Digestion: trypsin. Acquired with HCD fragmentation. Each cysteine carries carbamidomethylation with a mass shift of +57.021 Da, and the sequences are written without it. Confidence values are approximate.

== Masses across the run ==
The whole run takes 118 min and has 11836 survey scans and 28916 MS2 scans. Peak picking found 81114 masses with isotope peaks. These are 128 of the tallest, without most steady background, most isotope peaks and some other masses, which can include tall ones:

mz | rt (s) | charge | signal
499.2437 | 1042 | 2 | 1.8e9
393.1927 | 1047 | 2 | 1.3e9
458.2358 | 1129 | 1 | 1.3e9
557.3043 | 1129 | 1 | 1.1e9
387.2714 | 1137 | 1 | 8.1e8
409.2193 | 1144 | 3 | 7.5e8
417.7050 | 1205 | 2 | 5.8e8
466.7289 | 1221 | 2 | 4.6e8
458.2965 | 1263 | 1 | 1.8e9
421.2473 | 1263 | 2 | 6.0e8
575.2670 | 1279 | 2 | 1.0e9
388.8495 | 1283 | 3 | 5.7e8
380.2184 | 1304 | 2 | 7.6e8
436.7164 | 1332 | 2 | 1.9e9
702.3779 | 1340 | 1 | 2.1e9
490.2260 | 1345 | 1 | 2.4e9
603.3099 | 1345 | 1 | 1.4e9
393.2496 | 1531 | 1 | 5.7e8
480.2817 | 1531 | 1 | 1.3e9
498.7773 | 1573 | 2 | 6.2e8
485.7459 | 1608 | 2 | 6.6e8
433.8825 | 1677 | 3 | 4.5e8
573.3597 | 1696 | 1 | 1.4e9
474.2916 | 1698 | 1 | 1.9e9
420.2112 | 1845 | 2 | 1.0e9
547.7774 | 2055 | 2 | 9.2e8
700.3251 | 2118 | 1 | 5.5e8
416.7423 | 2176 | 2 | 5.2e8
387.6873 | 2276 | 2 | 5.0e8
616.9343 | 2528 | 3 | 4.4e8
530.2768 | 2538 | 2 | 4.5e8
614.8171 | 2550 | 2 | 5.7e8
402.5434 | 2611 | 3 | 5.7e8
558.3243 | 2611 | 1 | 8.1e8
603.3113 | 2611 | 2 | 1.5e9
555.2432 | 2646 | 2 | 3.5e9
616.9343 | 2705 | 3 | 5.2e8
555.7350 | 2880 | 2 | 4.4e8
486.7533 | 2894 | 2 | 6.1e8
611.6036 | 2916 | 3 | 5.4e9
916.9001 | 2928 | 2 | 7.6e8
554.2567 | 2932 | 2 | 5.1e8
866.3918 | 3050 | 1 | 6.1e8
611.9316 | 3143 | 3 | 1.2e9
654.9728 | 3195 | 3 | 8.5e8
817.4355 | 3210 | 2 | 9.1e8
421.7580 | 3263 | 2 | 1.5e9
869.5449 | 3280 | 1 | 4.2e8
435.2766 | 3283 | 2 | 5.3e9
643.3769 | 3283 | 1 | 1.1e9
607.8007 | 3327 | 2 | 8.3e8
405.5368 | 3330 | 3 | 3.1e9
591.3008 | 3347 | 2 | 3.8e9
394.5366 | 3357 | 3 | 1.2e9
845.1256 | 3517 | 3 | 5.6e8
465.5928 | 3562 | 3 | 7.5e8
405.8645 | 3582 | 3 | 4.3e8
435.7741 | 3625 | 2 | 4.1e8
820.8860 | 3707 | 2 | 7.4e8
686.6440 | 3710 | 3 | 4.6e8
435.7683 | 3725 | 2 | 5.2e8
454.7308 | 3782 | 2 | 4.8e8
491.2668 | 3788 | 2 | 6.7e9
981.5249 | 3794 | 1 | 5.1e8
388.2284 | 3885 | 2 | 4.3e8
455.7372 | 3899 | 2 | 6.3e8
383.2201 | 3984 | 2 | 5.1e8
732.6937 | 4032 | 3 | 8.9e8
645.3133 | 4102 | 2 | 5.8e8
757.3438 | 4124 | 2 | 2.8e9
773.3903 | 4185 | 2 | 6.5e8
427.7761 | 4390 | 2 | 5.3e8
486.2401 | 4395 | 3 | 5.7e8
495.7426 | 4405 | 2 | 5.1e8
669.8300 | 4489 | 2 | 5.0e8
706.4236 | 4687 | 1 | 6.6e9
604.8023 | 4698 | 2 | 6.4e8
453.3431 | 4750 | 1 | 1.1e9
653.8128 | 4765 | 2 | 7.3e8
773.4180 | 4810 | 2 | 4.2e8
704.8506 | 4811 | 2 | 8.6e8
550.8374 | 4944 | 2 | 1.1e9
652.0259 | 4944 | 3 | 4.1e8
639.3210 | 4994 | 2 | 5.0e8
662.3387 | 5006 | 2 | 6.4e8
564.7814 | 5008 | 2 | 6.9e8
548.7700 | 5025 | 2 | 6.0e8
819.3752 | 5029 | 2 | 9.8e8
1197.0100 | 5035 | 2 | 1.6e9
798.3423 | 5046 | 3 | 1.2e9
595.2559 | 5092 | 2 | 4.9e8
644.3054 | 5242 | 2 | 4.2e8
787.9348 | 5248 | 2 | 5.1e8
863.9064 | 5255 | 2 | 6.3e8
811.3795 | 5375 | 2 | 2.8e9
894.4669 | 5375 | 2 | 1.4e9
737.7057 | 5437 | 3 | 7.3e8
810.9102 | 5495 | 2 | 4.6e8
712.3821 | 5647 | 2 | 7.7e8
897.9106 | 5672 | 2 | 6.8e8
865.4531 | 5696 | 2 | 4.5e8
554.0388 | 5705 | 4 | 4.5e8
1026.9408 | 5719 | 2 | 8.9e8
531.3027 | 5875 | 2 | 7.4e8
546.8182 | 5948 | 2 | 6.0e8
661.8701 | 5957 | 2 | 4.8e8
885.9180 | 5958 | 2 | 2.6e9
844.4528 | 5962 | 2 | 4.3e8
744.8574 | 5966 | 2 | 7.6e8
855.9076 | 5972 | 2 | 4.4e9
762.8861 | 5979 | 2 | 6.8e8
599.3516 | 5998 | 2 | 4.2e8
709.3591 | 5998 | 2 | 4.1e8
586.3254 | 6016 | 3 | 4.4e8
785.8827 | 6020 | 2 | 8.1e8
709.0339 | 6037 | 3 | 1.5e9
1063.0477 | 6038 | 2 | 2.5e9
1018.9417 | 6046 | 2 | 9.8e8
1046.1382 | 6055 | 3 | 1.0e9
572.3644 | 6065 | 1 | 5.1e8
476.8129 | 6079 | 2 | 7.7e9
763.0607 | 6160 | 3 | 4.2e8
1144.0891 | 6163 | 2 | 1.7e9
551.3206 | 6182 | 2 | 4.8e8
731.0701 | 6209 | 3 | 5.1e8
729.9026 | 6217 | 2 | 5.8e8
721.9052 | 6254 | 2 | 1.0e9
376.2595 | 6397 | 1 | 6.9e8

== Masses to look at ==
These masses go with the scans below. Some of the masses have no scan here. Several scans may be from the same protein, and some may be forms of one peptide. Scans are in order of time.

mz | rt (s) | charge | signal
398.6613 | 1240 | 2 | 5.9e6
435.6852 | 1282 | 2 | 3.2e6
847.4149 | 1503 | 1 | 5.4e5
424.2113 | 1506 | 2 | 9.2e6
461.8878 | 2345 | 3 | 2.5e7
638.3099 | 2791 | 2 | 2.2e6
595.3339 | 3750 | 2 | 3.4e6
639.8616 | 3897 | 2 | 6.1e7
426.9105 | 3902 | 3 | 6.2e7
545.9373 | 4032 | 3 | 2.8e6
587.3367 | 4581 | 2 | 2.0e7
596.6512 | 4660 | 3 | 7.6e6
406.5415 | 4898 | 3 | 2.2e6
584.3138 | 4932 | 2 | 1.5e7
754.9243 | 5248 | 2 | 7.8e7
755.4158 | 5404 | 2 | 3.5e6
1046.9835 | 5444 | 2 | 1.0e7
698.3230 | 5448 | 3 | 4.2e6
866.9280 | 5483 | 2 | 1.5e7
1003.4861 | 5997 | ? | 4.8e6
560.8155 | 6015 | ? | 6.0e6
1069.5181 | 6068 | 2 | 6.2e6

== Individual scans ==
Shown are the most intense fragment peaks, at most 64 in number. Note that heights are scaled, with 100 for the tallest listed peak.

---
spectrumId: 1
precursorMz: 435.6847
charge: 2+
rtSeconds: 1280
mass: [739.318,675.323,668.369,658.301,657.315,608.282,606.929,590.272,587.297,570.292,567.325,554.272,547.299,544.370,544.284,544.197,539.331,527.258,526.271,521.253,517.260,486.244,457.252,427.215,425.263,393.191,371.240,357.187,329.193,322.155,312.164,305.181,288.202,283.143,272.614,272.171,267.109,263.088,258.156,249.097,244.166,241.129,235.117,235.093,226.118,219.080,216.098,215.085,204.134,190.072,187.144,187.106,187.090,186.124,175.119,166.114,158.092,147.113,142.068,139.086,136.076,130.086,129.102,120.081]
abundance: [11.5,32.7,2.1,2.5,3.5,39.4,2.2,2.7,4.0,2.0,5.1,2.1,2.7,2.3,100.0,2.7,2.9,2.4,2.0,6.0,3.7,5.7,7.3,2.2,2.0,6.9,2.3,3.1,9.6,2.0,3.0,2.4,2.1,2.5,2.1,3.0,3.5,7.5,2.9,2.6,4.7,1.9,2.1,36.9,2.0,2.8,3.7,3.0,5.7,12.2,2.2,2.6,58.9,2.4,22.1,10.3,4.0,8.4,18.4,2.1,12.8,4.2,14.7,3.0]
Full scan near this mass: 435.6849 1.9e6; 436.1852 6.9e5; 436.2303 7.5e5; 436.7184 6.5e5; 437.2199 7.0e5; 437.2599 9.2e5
Peak annotations: 175.119 y1 +R, 322.155 y2 +M(ox), 393.191 y3 +A, 521.253 y4 +Q, 608.282 y5 +S, 739.318 y6 +M, 263.088 b2 +MM, 158.092 y1-NH3, 258.156 y2-CH4SO, 329.193 y3-CH4SO, 457.252 y4-CH4SO, 544.284 y5-CH4SO, 590.272 y5-H2O, 675.323 y6-CH4SO, 235.093 a2
Hits: {"MMSQAM(ox)R": "99%"}

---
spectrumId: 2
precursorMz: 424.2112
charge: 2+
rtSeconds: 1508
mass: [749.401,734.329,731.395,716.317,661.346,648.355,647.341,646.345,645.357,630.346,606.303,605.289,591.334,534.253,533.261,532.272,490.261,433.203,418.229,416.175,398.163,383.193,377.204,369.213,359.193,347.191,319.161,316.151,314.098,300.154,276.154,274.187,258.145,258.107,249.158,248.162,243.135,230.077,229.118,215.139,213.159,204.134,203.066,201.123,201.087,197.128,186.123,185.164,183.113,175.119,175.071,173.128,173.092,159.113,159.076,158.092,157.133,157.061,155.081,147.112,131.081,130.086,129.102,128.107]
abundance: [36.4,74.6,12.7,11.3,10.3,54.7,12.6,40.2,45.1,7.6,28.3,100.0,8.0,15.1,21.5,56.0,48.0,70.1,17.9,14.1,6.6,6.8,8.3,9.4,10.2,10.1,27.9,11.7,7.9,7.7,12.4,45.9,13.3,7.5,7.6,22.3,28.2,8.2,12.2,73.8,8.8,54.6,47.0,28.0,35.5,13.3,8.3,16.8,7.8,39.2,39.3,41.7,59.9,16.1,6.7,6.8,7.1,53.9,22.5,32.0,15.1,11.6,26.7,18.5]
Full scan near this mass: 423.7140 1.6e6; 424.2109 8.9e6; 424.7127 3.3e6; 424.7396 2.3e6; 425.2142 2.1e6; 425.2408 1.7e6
Peak annotations: 147.112 y1 +K, 204.134 y2 +G, 319.161 y3 +D, 433.203 y4 +N, 532.272 y5 +V, 645.357 y6 +L, 203.066 b2 +SD, 316.151 b3 +L, 129.102 y1-H2O, 130.086 y1-NH3, 186.123 y2-H2O, 416.175 y4-NH3, 175.071 a2
Hits: {"SDLVNDGK": "99%"}
Apparently also in the isolation window: VTGTLETK, charge 2, m/z 424.74; its peaks: 201.123 b2, 248.162 y2, 258.145 b3, 359.193 b4, 377.204 y3, 591.334 y5, 648.355 y6, 749.401 y7

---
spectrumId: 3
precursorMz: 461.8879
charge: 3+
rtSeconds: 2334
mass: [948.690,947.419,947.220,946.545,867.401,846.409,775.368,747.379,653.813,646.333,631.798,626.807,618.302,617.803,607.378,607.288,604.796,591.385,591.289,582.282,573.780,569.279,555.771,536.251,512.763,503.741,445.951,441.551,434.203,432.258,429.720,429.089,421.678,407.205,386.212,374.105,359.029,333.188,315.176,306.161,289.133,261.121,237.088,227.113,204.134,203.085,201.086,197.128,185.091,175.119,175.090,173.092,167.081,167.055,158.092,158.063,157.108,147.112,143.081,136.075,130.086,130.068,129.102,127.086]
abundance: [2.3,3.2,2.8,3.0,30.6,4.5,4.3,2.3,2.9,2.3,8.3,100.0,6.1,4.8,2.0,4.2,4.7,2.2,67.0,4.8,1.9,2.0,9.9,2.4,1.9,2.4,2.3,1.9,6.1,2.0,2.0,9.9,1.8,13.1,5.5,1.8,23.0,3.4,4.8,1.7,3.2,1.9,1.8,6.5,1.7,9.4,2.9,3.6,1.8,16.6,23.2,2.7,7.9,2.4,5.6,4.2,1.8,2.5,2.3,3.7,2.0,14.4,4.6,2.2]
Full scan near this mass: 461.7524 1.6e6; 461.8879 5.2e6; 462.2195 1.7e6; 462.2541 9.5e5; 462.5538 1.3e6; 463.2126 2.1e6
Peak annotations: no ion series assigned
Hits: no confident match

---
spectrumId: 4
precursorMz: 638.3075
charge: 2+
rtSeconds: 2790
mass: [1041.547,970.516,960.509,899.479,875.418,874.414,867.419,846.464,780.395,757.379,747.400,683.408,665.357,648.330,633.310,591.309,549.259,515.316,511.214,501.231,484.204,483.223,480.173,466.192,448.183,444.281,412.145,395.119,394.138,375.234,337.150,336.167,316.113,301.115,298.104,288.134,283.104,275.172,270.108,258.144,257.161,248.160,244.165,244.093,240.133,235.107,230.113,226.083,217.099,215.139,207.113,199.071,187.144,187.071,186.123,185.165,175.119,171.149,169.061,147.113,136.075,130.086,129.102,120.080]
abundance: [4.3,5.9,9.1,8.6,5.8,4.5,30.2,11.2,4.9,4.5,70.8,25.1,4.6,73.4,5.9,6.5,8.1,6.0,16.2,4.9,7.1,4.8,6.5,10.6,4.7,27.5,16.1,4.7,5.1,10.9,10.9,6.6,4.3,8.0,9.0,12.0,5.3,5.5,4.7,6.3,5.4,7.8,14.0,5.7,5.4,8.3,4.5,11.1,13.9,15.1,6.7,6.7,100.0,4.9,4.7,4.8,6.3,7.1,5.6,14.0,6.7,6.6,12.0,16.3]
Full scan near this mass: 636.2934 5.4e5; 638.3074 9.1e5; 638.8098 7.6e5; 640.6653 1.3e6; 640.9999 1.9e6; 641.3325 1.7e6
Peak annotations: 375.234 y3 +TRV, 591.309 y5 +SE, 648.330 y6 +G, 747.400 y7 +V, 846.464 y8 +V, 960.509 y9 +N, 187.071 b2 +EG, 316.113 b3 +E, 257.161 y2-NH3, 169.061 b2-H2O, 298.104 b3-H2O, 412.145 b4-H2O, 511.214 b5-H2O, 283.104 int GEN-H2O, 301.115 int GEN
Hits: {"EGENVVGSETRV": "90%"}

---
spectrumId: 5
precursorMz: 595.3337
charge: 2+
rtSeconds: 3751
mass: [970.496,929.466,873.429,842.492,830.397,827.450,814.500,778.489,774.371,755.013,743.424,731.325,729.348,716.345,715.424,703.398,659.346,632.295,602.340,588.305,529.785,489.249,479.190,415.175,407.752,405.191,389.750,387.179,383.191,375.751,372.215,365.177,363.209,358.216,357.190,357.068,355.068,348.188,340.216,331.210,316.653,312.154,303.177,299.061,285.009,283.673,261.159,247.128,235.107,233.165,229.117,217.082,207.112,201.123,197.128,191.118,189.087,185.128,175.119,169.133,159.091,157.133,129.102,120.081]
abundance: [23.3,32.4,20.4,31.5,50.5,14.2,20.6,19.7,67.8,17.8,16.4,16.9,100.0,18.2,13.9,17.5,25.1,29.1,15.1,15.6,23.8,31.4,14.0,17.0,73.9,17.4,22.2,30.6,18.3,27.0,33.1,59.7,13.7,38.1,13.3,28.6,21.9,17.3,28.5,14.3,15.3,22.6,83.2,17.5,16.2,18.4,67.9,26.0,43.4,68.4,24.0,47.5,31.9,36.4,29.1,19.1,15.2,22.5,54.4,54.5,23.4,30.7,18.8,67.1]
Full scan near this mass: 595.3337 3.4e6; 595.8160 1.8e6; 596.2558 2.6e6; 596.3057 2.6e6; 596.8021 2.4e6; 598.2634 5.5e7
Peak annotations: 247.128 y2 +DL, 743.424 b6, 372.215 b6++, 842.492 b7 +V, 529.785 b9++ +TD, 229.117 y2-H2O, 363.209 b6-H2O++, 778.489 b7-CH4SO, 715.424 a6, 814.500 a7
Hits: {"RKPTM(ox)LVTDL": "55%", "another sequence or form": "45%"}

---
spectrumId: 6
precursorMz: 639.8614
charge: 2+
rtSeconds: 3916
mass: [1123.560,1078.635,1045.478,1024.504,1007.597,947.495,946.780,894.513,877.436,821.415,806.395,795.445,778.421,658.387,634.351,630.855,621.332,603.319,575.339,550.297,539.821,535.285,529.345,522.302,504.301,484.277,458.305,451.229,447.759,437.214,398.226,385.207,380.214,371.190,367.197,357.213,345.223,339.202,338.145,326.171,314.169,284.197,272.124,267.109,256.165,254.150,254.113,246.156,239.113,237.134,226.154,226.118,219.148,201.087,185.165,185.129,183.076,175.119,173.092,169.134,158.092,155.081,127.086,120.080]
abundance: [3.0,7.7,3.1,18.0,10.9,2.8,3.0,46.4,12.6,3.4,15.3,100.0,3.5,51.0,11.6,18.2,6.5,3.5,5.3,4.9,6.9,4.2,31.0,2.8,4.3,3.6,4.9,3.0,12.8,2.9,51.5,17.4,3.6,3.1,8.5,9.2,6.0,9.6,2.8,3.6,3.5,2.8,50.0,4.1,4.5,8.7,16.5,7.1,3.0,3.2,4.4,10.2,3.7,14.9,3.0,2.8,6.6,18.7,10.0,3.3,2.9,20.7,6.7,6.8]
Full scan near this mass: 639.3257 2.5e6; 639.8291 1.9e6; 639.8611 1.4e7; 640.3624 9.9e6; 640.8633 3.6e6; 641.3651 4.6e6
Peak annotations: 175.119 y1 +R, 246.156 y2 +A, 345.223 y3 +V, 458.305 y4 +L, 529.345 y5 +A, 658.387 y6 +E, 795.445 y7 +H, 398.226 y7++, 894.513 y8 +V, 447.759 y8++, 1007.597 y9 +L, 504.301 y9++, 1078.635 y10 +A, 539.821 y10++, 575.339 y11++ +A, 201.087 b2 +EA, 272.124 b3 +A, 385.207 b4 +L, 484.277 b5 +V, 621.332 b6 +H, 821.415 b8 +EA, 158.092 y1-NH3, 778.421 y7-NH3, 183.076 b2-H2O, 254.113 b3-H2O, 367.197 b4-H2O, 603.319 b6-H2O, 173.092 a2, 357.213 a4, 630.855 parent-H2O++, 185.129 int AL, 237.134 int VH, 239.113 int HE-CO, 256.165 int AAL, 267.109 int HE, 284.197 int ALV, 314.169 int EAL, 338.145 int HEA, 437.214 int VHEA, 451.229 int HEAL
Hits: {"EAALVHEALVAR": "99%"}
Apparently also in the isolation window: GPVFAGDVSSSVR, charge 2, m/z 639.33; its peaks: 155.081 b2, 254.150 b3, 535.285 y5, 634.351 y6, 806.395 y8, 877.436 y9, 1024.504 y10

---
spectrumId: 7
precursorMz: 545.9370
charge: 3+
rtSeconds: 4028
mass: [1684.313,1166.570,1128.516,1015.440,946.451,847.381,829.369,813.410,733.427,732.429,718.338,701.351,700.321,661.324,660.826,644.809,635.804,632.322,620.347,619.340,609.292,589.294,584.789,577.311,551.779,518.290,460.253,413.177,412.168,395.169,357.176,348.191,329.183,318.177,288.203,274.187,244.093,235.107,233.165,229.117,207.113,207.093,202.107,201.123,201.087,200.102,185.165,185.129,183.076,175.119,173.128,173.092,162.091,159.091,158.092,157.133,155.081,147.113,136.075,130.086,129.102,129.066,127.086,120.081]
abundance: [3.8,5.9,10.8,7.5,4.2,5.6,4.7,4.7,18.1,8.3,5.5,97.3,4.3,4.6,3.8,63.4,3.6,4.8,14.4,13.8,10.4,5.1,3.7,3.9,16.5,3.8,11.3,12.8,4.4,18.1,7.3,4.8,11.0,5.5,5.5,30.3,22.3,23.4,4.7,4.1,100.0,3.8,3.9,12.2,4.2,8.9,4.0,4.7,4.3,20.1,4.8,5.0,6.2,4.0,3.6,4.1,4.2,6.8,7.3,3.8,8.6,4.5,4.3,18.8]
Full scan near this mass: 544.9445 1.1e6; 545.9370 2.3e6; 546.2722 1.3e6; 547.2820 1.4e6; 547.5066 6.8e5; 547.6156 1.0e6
Peak annotations: 175.119 y1 +R, 274.187 y2 +V, 460.253 y4 +GE, 589.294 y5 +E, 718.338 y6 +E, 847.381 y7 +E, 946.451 y8 +V, 551.779 y9++ +R, 609.292 y10++ +D, 644.809 y11++ +A, 701.351 y12++ +L, 235.107 b2 +SF, 348.191 b3 +L, 158.092 y1-NH3, 700.321 y6-H2O, 829.369 y7-H2O, 635.804 y11-H2O++, 207.113 a2, 157.133 int LA-CO, 185.129 int LA, 201.123 int VE-CO, 229.117 int VE, 120.081 imm. F
Hits: {"SFLADRVEEEGEVR": "99%"}

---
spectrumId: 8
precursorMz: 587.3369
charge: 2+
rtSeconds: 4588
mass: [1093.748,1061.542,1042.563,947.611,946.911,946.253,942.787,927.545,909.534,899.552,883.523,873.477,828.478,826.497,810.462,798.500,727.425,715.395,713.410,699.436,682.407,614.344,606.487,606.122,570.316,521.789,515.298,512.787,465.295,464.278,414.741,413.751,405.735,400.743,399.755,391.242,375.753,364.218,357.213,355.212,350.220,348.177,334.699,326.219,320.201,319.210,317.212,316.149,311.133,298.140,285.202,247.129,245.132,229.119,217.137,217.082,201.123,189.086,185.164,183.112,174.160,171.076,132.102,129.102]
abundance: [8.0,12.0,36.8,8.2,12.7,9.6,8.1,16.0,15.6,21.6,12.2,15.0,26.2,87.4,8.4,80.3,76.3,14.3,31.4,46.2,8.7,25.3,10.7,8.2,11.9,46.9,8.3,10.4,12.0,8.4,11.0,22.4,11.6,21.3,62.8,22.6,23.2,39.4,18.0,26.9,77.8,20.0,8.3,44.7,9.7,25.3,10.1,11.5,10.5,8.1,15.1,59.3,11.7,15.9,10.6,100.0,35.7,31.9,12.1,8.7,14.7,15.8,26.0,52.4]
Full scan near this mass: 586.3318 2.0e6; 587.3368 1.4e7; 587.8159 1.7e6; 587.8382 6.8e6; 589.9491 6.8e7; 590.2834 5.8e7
Peak annotations: 132.102 y1 +L, 247.129 y2 +D, 348.177 y3 +T, 285.202 b2 +RK, 614.344 b5 +PTM, 727.425 b6 +L, 364.218 b6++, 826.497 b7 +V, 413.751 b7++, 927.545 b8 +T, 464.278 b8++, 1042.563 b9 +D, 521.789 b9++, 229.119 y2-H2O, 465.295 b4-H2O, 355.212 b6-H2O++, 909.534 b8-H2O, 512.787 b9-H2O++, 699.436 a6, 798.500 a7, 899.552 a8, 298.140 int VTD-H2O, 316.149 int VTD
Hits: {"RKPTMLVTDL": "99%"}

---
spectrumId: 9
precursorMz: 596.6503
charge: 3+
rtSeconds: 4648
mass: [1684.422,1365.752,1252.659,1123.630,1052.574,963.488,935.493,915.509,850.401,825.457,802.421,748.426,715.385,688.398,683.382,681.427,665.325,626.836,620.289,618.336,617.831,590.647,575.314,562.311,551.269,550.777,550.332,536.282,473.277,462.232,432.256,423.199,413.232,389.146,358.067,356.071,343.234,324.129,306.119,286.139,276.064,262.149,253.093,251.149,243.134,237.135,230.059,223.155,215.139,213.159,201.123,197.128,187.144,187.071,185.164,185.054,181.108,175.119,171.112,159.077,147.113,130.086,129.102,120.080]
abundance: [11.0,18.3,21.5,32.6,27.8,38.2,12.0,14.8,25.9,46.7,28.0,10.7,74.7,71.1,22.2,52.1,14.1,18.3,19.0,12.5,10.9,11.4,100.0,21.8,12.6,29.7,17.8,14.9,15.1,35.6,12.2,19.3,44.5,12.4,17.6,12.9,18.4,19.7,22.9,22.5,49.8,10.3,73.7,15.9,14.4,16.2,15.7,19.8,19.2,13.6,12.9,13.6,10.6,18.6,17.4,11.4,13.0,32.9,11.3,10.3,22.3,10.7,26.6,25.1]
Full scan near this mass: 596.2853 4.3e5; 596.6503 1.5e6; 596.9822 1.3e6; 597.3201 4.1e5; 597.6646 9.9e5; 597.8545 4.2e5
Peak annotations: 175.119 y1 +R, 462.232 y4 +GTE, 575.314 y5 +I, 688.398 y6 +I, 825.457 y7 +H, 413.232 y7++, 1052.574 y10 +GGL, 850.401 b9, 963.488 b10 +L, 550.777 b11++ +H, 935.493 a10, 590.647 parent-H2O+++
Hits: {"HEAVLAS(fo)GGLHIIGTER": "20%", "(fo)-HEAVLASGGLHIIGTER": "15%", "another sequence or form": "65%"}

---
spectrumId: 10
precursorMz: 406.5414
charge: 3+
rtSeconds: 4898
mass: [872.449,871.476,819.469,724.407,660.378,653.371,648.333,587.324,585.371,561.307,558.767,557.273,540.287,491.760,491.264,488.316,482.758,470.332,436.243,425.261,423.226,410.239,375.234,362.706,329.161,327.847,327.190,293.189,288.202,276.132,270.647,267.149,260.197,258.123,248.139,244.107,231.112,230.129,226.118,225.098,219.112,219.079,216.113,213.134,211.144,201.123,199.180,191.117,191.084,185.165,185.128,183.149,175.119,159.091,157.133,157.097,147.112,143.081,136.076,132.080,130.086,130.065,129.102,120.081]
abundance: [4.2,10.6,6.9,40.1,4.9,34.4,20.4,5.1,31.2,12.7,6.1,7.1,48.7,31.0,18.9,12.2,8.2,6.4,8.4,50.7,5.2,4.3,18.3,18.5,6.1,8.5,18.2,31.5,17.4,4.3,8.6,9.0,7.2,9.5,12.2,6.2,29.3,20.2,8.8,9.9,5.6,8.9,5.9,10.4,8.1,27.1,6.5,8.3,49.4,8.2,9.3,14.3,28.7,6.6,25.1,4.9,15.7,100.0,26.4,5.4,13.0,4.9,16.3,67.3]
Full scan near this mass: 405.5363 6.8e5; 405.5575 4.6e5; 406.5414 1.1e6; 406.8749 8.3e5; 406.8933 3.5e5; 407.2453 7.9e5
Peak annotations: 175.119 y1 +R, 288.202 y2 +L, 425.261 y3 +H, 213.134 y3++, 540.287 y4 +D, 270.647 y4++, 653.371 y5 +L, 327.190 y5++, 724.407 y6 +A, 362.706 y6++, 871.476 y7 +F, 436.243 y7++, 219.079 b2 +SM, 491.264 y8-H2O++, 491.760 y8-NH3++, 557.273 y9-NH3++, 191.084 a2, 157.133 int AL-CO, 185.128 int AL, 191.117 int FA-CO, 219.112 int FA, 248.139 int QF-CO, 276.132 int QF, 120.081 imm. F
Hits: {"SMQFALDHLR": "99%"}

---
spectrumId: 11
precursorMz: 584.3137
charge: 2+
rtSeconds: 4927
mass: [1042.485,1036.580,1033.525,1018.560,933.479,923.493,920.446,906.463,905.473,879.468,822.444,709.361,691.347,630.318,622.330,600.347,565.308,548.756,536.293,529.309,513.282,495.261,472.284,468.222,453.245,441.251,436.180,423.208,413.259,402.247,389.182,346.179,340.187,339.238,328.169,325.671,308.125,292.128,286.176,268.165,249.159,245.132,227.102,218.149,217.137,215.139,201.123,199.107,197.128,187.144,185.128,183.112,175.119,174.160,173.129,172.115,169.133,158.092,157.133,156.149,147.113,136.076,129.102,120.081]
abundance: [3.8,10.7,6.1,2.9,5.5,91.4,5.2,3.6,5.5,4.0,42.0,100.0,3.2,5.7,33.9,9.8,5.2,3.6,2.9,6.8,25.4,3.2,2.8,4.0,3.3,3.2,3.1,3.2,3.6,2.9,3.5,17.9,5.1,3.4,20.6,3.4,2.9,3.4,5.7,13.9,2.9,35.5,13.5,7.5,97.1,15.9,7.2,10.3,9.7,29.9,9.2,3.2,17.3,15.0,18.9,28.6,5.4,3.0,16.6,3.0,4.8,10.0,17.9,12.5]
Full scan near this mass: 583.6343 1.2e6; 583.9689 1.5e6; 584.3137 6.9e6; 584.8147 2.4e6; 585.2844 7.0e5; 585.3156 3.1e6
Peak annotations: 175.119 y1 +R, 402.247 y3 +QV, 565.308 y4 +Y, 622.330 y5 +G, 709.361 y6 +S, 822.444 y7 +L, 923.493 y8 +T, 1036.580 y9 +L, 245.132 b2 +ML, 346.179 b3 +T, 158.092 y1-NH3, 691.347 y6-H2O, 906.463 y8-NH3, 453.245 y8-H2O++, 1018.560 y9-H2O, 328.169 b3-H2O, 441.251 b4-H2O, 217.137 a2, 173.129 int LS-CO, 183.112 int LS-H2O, 187.144 int LT-CO, 197.128 int LT-H2O, 201.123 int LS, 215.139 int LT, 292.128 int YQ, 308.125 int SGY, 436.180 int SGYQ, 136.076 imm. Y
Hits: {"MLTLSGYQVR": "99%"}

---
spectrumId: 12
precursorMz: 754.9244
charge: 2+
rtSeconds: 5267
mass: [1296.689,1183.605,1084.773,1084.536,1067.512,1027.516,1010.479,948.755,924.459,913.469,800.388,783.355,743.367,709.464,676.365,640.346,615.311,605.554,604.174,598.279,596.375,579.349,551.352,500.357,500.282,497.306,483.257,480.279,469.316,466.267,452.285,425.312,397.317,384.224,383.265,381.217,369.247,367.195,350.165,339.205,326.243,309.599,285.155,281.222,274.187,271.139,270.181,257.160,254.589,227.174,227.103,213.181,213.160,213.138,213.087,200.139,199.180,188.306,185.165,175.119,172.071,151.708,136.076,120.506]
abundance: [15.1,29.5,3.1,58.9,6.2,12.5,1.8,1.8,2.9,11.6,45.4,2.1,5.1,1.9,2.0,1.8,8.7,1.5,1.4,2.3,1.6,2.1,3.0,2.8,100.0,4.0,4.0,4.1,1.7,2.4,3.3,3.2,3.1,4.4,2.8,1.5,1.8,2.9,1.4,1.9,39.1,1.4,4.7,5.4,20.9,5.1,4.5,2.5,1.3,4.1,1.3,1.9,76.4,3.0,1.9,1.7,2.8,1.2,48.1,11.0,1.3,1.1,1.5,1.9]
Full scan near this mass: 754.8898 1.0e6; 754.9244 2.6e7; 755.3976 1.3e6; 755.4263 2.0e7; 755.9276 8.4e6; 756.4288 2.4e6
Peak annotations: 175.119 y1 +R, 274.187 y2 +V, 500.282 y4 +PE, 615.311 y5 +D, 743.367 y6 +Q, 800.388 y7 +G, 913.469 y8 +L, 1027.516 y9 +N, 1084.536 y10 +G, 1183.605 y11 +V, 1296.689 y12 +L, 213.160 b2 +VI, 326.243 b3 +L, 425.312 b4 +V, 596.375 b6 +GN, 709.464 b7 +L, 257.160 y2-NH3, 483.257 y4-NH3, 598.279 y5-NH3, 783.355 y7-NH3, 1010.479 y9-NH3, 1067.512 y10-NH3, 579.349 b6-NH3, 185.165 a2, 397.317 a4, 172.071 int GN, 199.180 int IL-CO, 213.087 int DP, 227.103 int PE, 227.174 int IL, 270.181 int LVG, 271.139 int VGN, 285.155 int GNL, 383.265 int ILVG, 384.224 int LVGN
Hits: {"VILVGNLGQDPEVR": "99%"}

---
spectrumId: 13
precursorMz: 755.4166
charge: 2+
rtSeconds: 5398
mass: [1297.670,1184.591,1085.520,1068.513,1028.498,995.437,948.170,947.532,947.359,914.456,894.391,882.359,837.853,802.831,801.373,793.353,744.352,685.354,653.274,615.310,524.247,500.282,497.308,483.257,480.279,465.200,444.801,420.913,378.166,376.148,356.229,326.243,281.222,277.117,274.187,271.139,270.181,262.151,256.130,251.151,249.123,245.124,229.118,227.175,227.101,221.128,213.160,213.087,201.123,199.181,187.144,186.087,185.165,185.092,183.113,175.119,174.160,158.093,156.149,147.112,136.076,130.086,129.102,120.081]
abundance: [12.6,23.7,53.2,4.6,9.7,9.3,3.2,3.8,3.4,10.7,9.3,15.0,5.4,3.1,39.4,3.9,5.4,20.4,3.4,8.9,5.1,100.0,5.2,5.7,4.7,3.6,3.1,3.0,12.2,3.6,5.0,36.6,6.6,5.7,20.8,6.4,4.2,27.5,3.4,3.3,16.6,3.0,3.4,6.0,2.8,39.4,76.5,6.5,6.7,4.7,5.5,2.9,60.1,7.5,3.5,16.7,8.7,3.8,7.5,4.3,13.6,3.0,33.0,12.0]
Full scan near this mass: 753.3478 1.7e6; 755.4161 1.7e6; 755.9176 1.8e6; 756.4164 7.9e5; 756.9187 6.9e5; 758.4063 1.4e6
Relative to scan 12, the neutral mass is about 0.98 Da heavier. Shared peaks include scan 12's b2, b3, y1, y2, y4 and y5. Shifted by that mass: scan 12's y6 to 744.352, y7 to 801.373, y8 to 914.456, y9 to 1028.498, y10 to 1085.520.
Peak annotations: 175.119 y1 +R, 274.187 y2 +V, 500.282 y4 +PE, 615.310 y5 +D, 744.352 y6 +Q(deam), 801.373 y7 +G, 914.456 y8 +L, 1028.498 y9 +N, 1085.520 y10 +G, 1184.591 y11 +V, 1297.670 y12 +L, 213.160 b2 +VI, 326.243 b3 +L, 158.093 y1-NH3, 483.257 y4-NH3, 185.165 a2, 185.092 int DP-CO, 199.181 int IL-CO, 201.123 int EV-CO, 213.087 int DP, 227.101 int PE, 227.175 int IL, 229.118 int EV, 270.181 int LVG, 271.139 int VGN
Hits: {"VILVGNLGQ(deam)DPEVR": "99%"}

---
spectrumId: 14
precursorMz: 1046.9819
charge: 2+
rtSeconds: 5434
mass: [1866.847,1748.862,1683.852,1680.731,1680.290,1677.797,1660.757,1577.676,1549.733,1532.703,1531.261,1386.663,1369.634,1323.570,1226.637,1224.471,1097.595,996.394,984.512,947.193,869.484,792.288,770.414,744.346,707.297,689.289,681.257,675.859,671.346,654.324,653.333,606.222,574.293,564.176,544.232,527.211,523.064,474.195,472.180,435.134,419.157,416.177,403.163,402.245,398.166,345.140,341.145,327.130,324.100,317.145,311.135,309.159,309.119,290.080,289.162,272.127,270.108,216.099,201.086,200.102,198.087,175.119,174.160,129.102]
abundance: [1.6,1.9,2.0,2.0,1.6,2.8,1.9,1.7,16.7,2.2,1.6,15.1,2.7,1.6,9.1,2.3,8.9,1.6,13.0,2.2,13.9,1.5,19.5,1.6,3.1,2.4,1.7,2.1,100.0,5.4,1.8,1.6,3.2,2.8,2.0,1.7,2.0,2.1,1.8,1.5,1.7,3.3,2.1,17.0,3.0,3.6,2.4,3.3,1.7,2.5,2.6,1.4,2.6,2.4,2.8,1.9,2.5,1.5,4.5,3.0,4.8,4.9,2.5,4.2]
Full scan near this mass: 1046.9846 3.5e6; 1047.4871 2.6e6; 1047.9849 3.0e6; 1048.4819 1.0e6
Peak annotations: 175.119 y1 +R, 289.162 y2 +N, 402.245 y3 +L, 574.293 y5 +GD, 671.346 y6 +P, 770.414 y7 +V, 869.484 y8 +V, 984.512 y9 +D, 1097.595 y10 +L, 1226.637 y11 +E, 1386.663 y12 +C, 1549.733 y13 +Y, 1677.797 y14 +Q, 216.099 b3 +GSA, 345.140 b4 +E, 416.177 b5 +A, 544.232 b6 +Q, 707.297 b7 +Y, 1224.471 b11, 653.333 y6-H2O, 654.324 y6-NH3, 1369.634 y12-NH3, 1532.703 y13-NH3, 1660.757 y14-NH3, 198.087 b3-H2O, 327.130 b4-H2O, 398.166 b5-H2O, 527.211 b6-NH3, 689.289 b7-H2O, 317.145 a4, 200.102 int AQ, 201.086 int AE, 270.108 int PGD, 290.080 int CE, 324.100 int YC, 403.163 int CEL
Hits: {"GSAEAQYCELDVVPGDLNR": "99%"}

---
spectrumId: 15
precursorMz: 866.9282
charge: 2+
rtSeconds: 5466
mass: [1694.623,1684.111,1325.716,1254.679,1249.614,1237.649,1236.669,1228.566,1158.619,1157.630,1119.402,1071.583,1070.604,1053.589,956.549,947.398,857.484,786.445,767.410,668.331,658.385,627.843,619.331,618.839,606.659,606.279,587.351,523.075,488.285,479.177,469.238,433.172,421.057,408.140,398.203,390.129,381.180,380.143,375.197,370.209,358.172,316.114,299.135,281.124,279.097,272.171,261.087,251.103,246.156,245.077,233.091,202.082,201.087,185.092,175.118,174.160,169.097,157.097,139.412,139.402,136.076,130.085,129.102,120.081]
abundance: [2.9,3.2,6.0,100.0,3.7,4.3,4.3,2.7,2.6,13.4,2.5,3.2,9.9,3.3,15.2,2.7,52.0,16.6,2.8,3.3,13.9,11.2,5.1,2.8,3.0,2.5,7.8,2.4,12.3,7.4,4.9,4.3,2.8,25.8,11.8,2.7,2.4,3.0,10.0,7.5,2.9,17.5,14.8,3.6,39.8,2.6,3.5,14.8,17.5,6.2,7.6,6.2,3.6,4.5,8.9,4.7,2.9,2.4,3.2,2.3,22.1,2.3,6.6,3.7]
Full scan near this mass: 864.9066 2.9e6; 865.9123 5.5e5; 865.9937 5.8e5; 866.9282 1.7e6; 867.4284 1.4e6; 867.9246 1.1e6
Peak annotations: no ion series assigned
Hits: none found

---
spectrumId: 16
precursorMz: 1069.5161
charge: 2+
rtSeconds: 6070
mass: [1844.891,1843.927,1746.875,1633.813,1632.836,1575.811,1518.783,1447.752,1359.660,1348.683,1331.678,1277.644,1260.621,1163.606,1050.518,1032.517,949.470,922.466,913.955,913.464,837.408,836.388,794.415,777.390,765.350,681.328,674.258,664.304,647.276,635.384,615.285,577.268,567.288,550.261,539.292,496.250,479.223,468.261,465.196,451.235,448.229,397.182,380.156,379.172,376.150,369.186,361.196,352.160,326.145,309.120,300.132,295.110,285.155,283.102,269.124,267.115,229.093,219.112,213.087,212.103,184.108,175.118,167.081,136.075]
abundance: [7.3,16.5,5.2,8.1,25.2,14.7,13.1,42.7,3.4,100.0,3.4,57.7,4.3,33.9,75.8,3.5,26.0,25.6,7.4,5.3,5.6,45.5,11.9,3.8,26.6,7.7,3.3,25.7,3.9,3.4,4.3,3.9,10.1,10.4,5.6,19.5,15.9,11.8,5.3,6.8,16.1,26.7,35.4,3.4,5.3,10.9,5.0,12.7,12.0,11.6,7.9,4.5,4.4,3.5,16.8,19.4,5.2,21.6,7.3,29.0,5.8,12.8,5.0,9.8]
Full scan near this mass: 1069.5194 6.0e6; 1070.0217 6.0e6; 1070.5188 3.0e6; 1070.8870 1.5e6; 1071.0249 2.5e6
Peak annotations: 175.118 y1 +R, 361.196 y2 +W, 448.229 y3 +S, 577.268 y4 +E, 664.304 y5 +S, 765.350 y6 +T, 836.388 y7 +A, 949.470 y8 +L, 1050.518 y9 +T, 1163.606 y10 +I, 1277.644 y11 +N, 1348.683 y12 +A, 1447.752 y13 +V, 1518.783 y14 +A, 1575.811 y15 +G, 1632.836 y16 +G, 1746.875 y17 +N, 1843.927 y18 +P, 922.466 y18++, 295.110 b2 +YM, 647.276 y5-NH3, 1032.517 y9-H2O, 1260.621 y11-NH3, 913.464 y18-H2O++, 913.955 y18-NH3++, 674.258 b7-NH3, 267.115 a2, 184.108 int PN-CO, 212.103 int PN, 229.093 int NGG, 269.124 int PNG, 285.155 int VAN, 300.132 int NGGA, 326.145 int PNGG, 397.182 int PNGGA, 496.250 int PNGGAV, 136.075 imm. Y
Hits: {"YMPNGGAVANITLATSESWR": "99%"}

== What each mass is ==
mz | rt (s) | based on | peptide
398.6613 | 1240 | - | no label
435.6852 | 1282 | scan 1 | MMSQAM(ox)R
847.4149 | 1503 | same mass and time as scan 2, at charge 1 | SDLVNDGK
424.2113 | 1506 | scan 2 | SDLVNDGK
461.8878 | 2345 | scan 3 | no label
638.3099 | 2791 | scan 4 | EGENVVGSETRV
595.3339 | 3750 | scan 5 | RKPTM(ox)LVTDL (uncertain)
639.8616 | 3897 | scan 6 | EAALVHEALVAR
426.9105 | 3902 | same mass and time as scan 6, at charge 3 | EAALVHEALVAR
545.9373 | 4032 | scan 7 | SFLADRVEEEGEVR
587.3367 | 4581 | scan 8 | RKPTMLVTDL
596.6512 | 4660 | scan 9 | HEAVLAS(fo)GGLHIIGTER (only a guess)
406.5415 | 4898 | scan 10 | SMQFALDHLR
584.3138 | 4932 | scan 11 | MLTLSGYQVR
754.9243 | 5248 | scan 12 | VILVGNLGQDPEVR
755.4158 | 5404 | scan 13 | VILVGNLGQ(deam)DPEVR
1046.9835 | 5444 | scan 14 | GSAEAQYCELDVVPGDLNR
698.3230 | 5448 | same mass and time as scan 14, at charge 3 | GSAEAQYCELDVVPGDLNR
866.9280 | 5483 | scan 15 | no label
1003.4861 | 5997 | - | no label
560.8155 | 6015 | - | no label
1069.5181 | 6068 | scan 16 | YMPNGGAVANITLATSESWR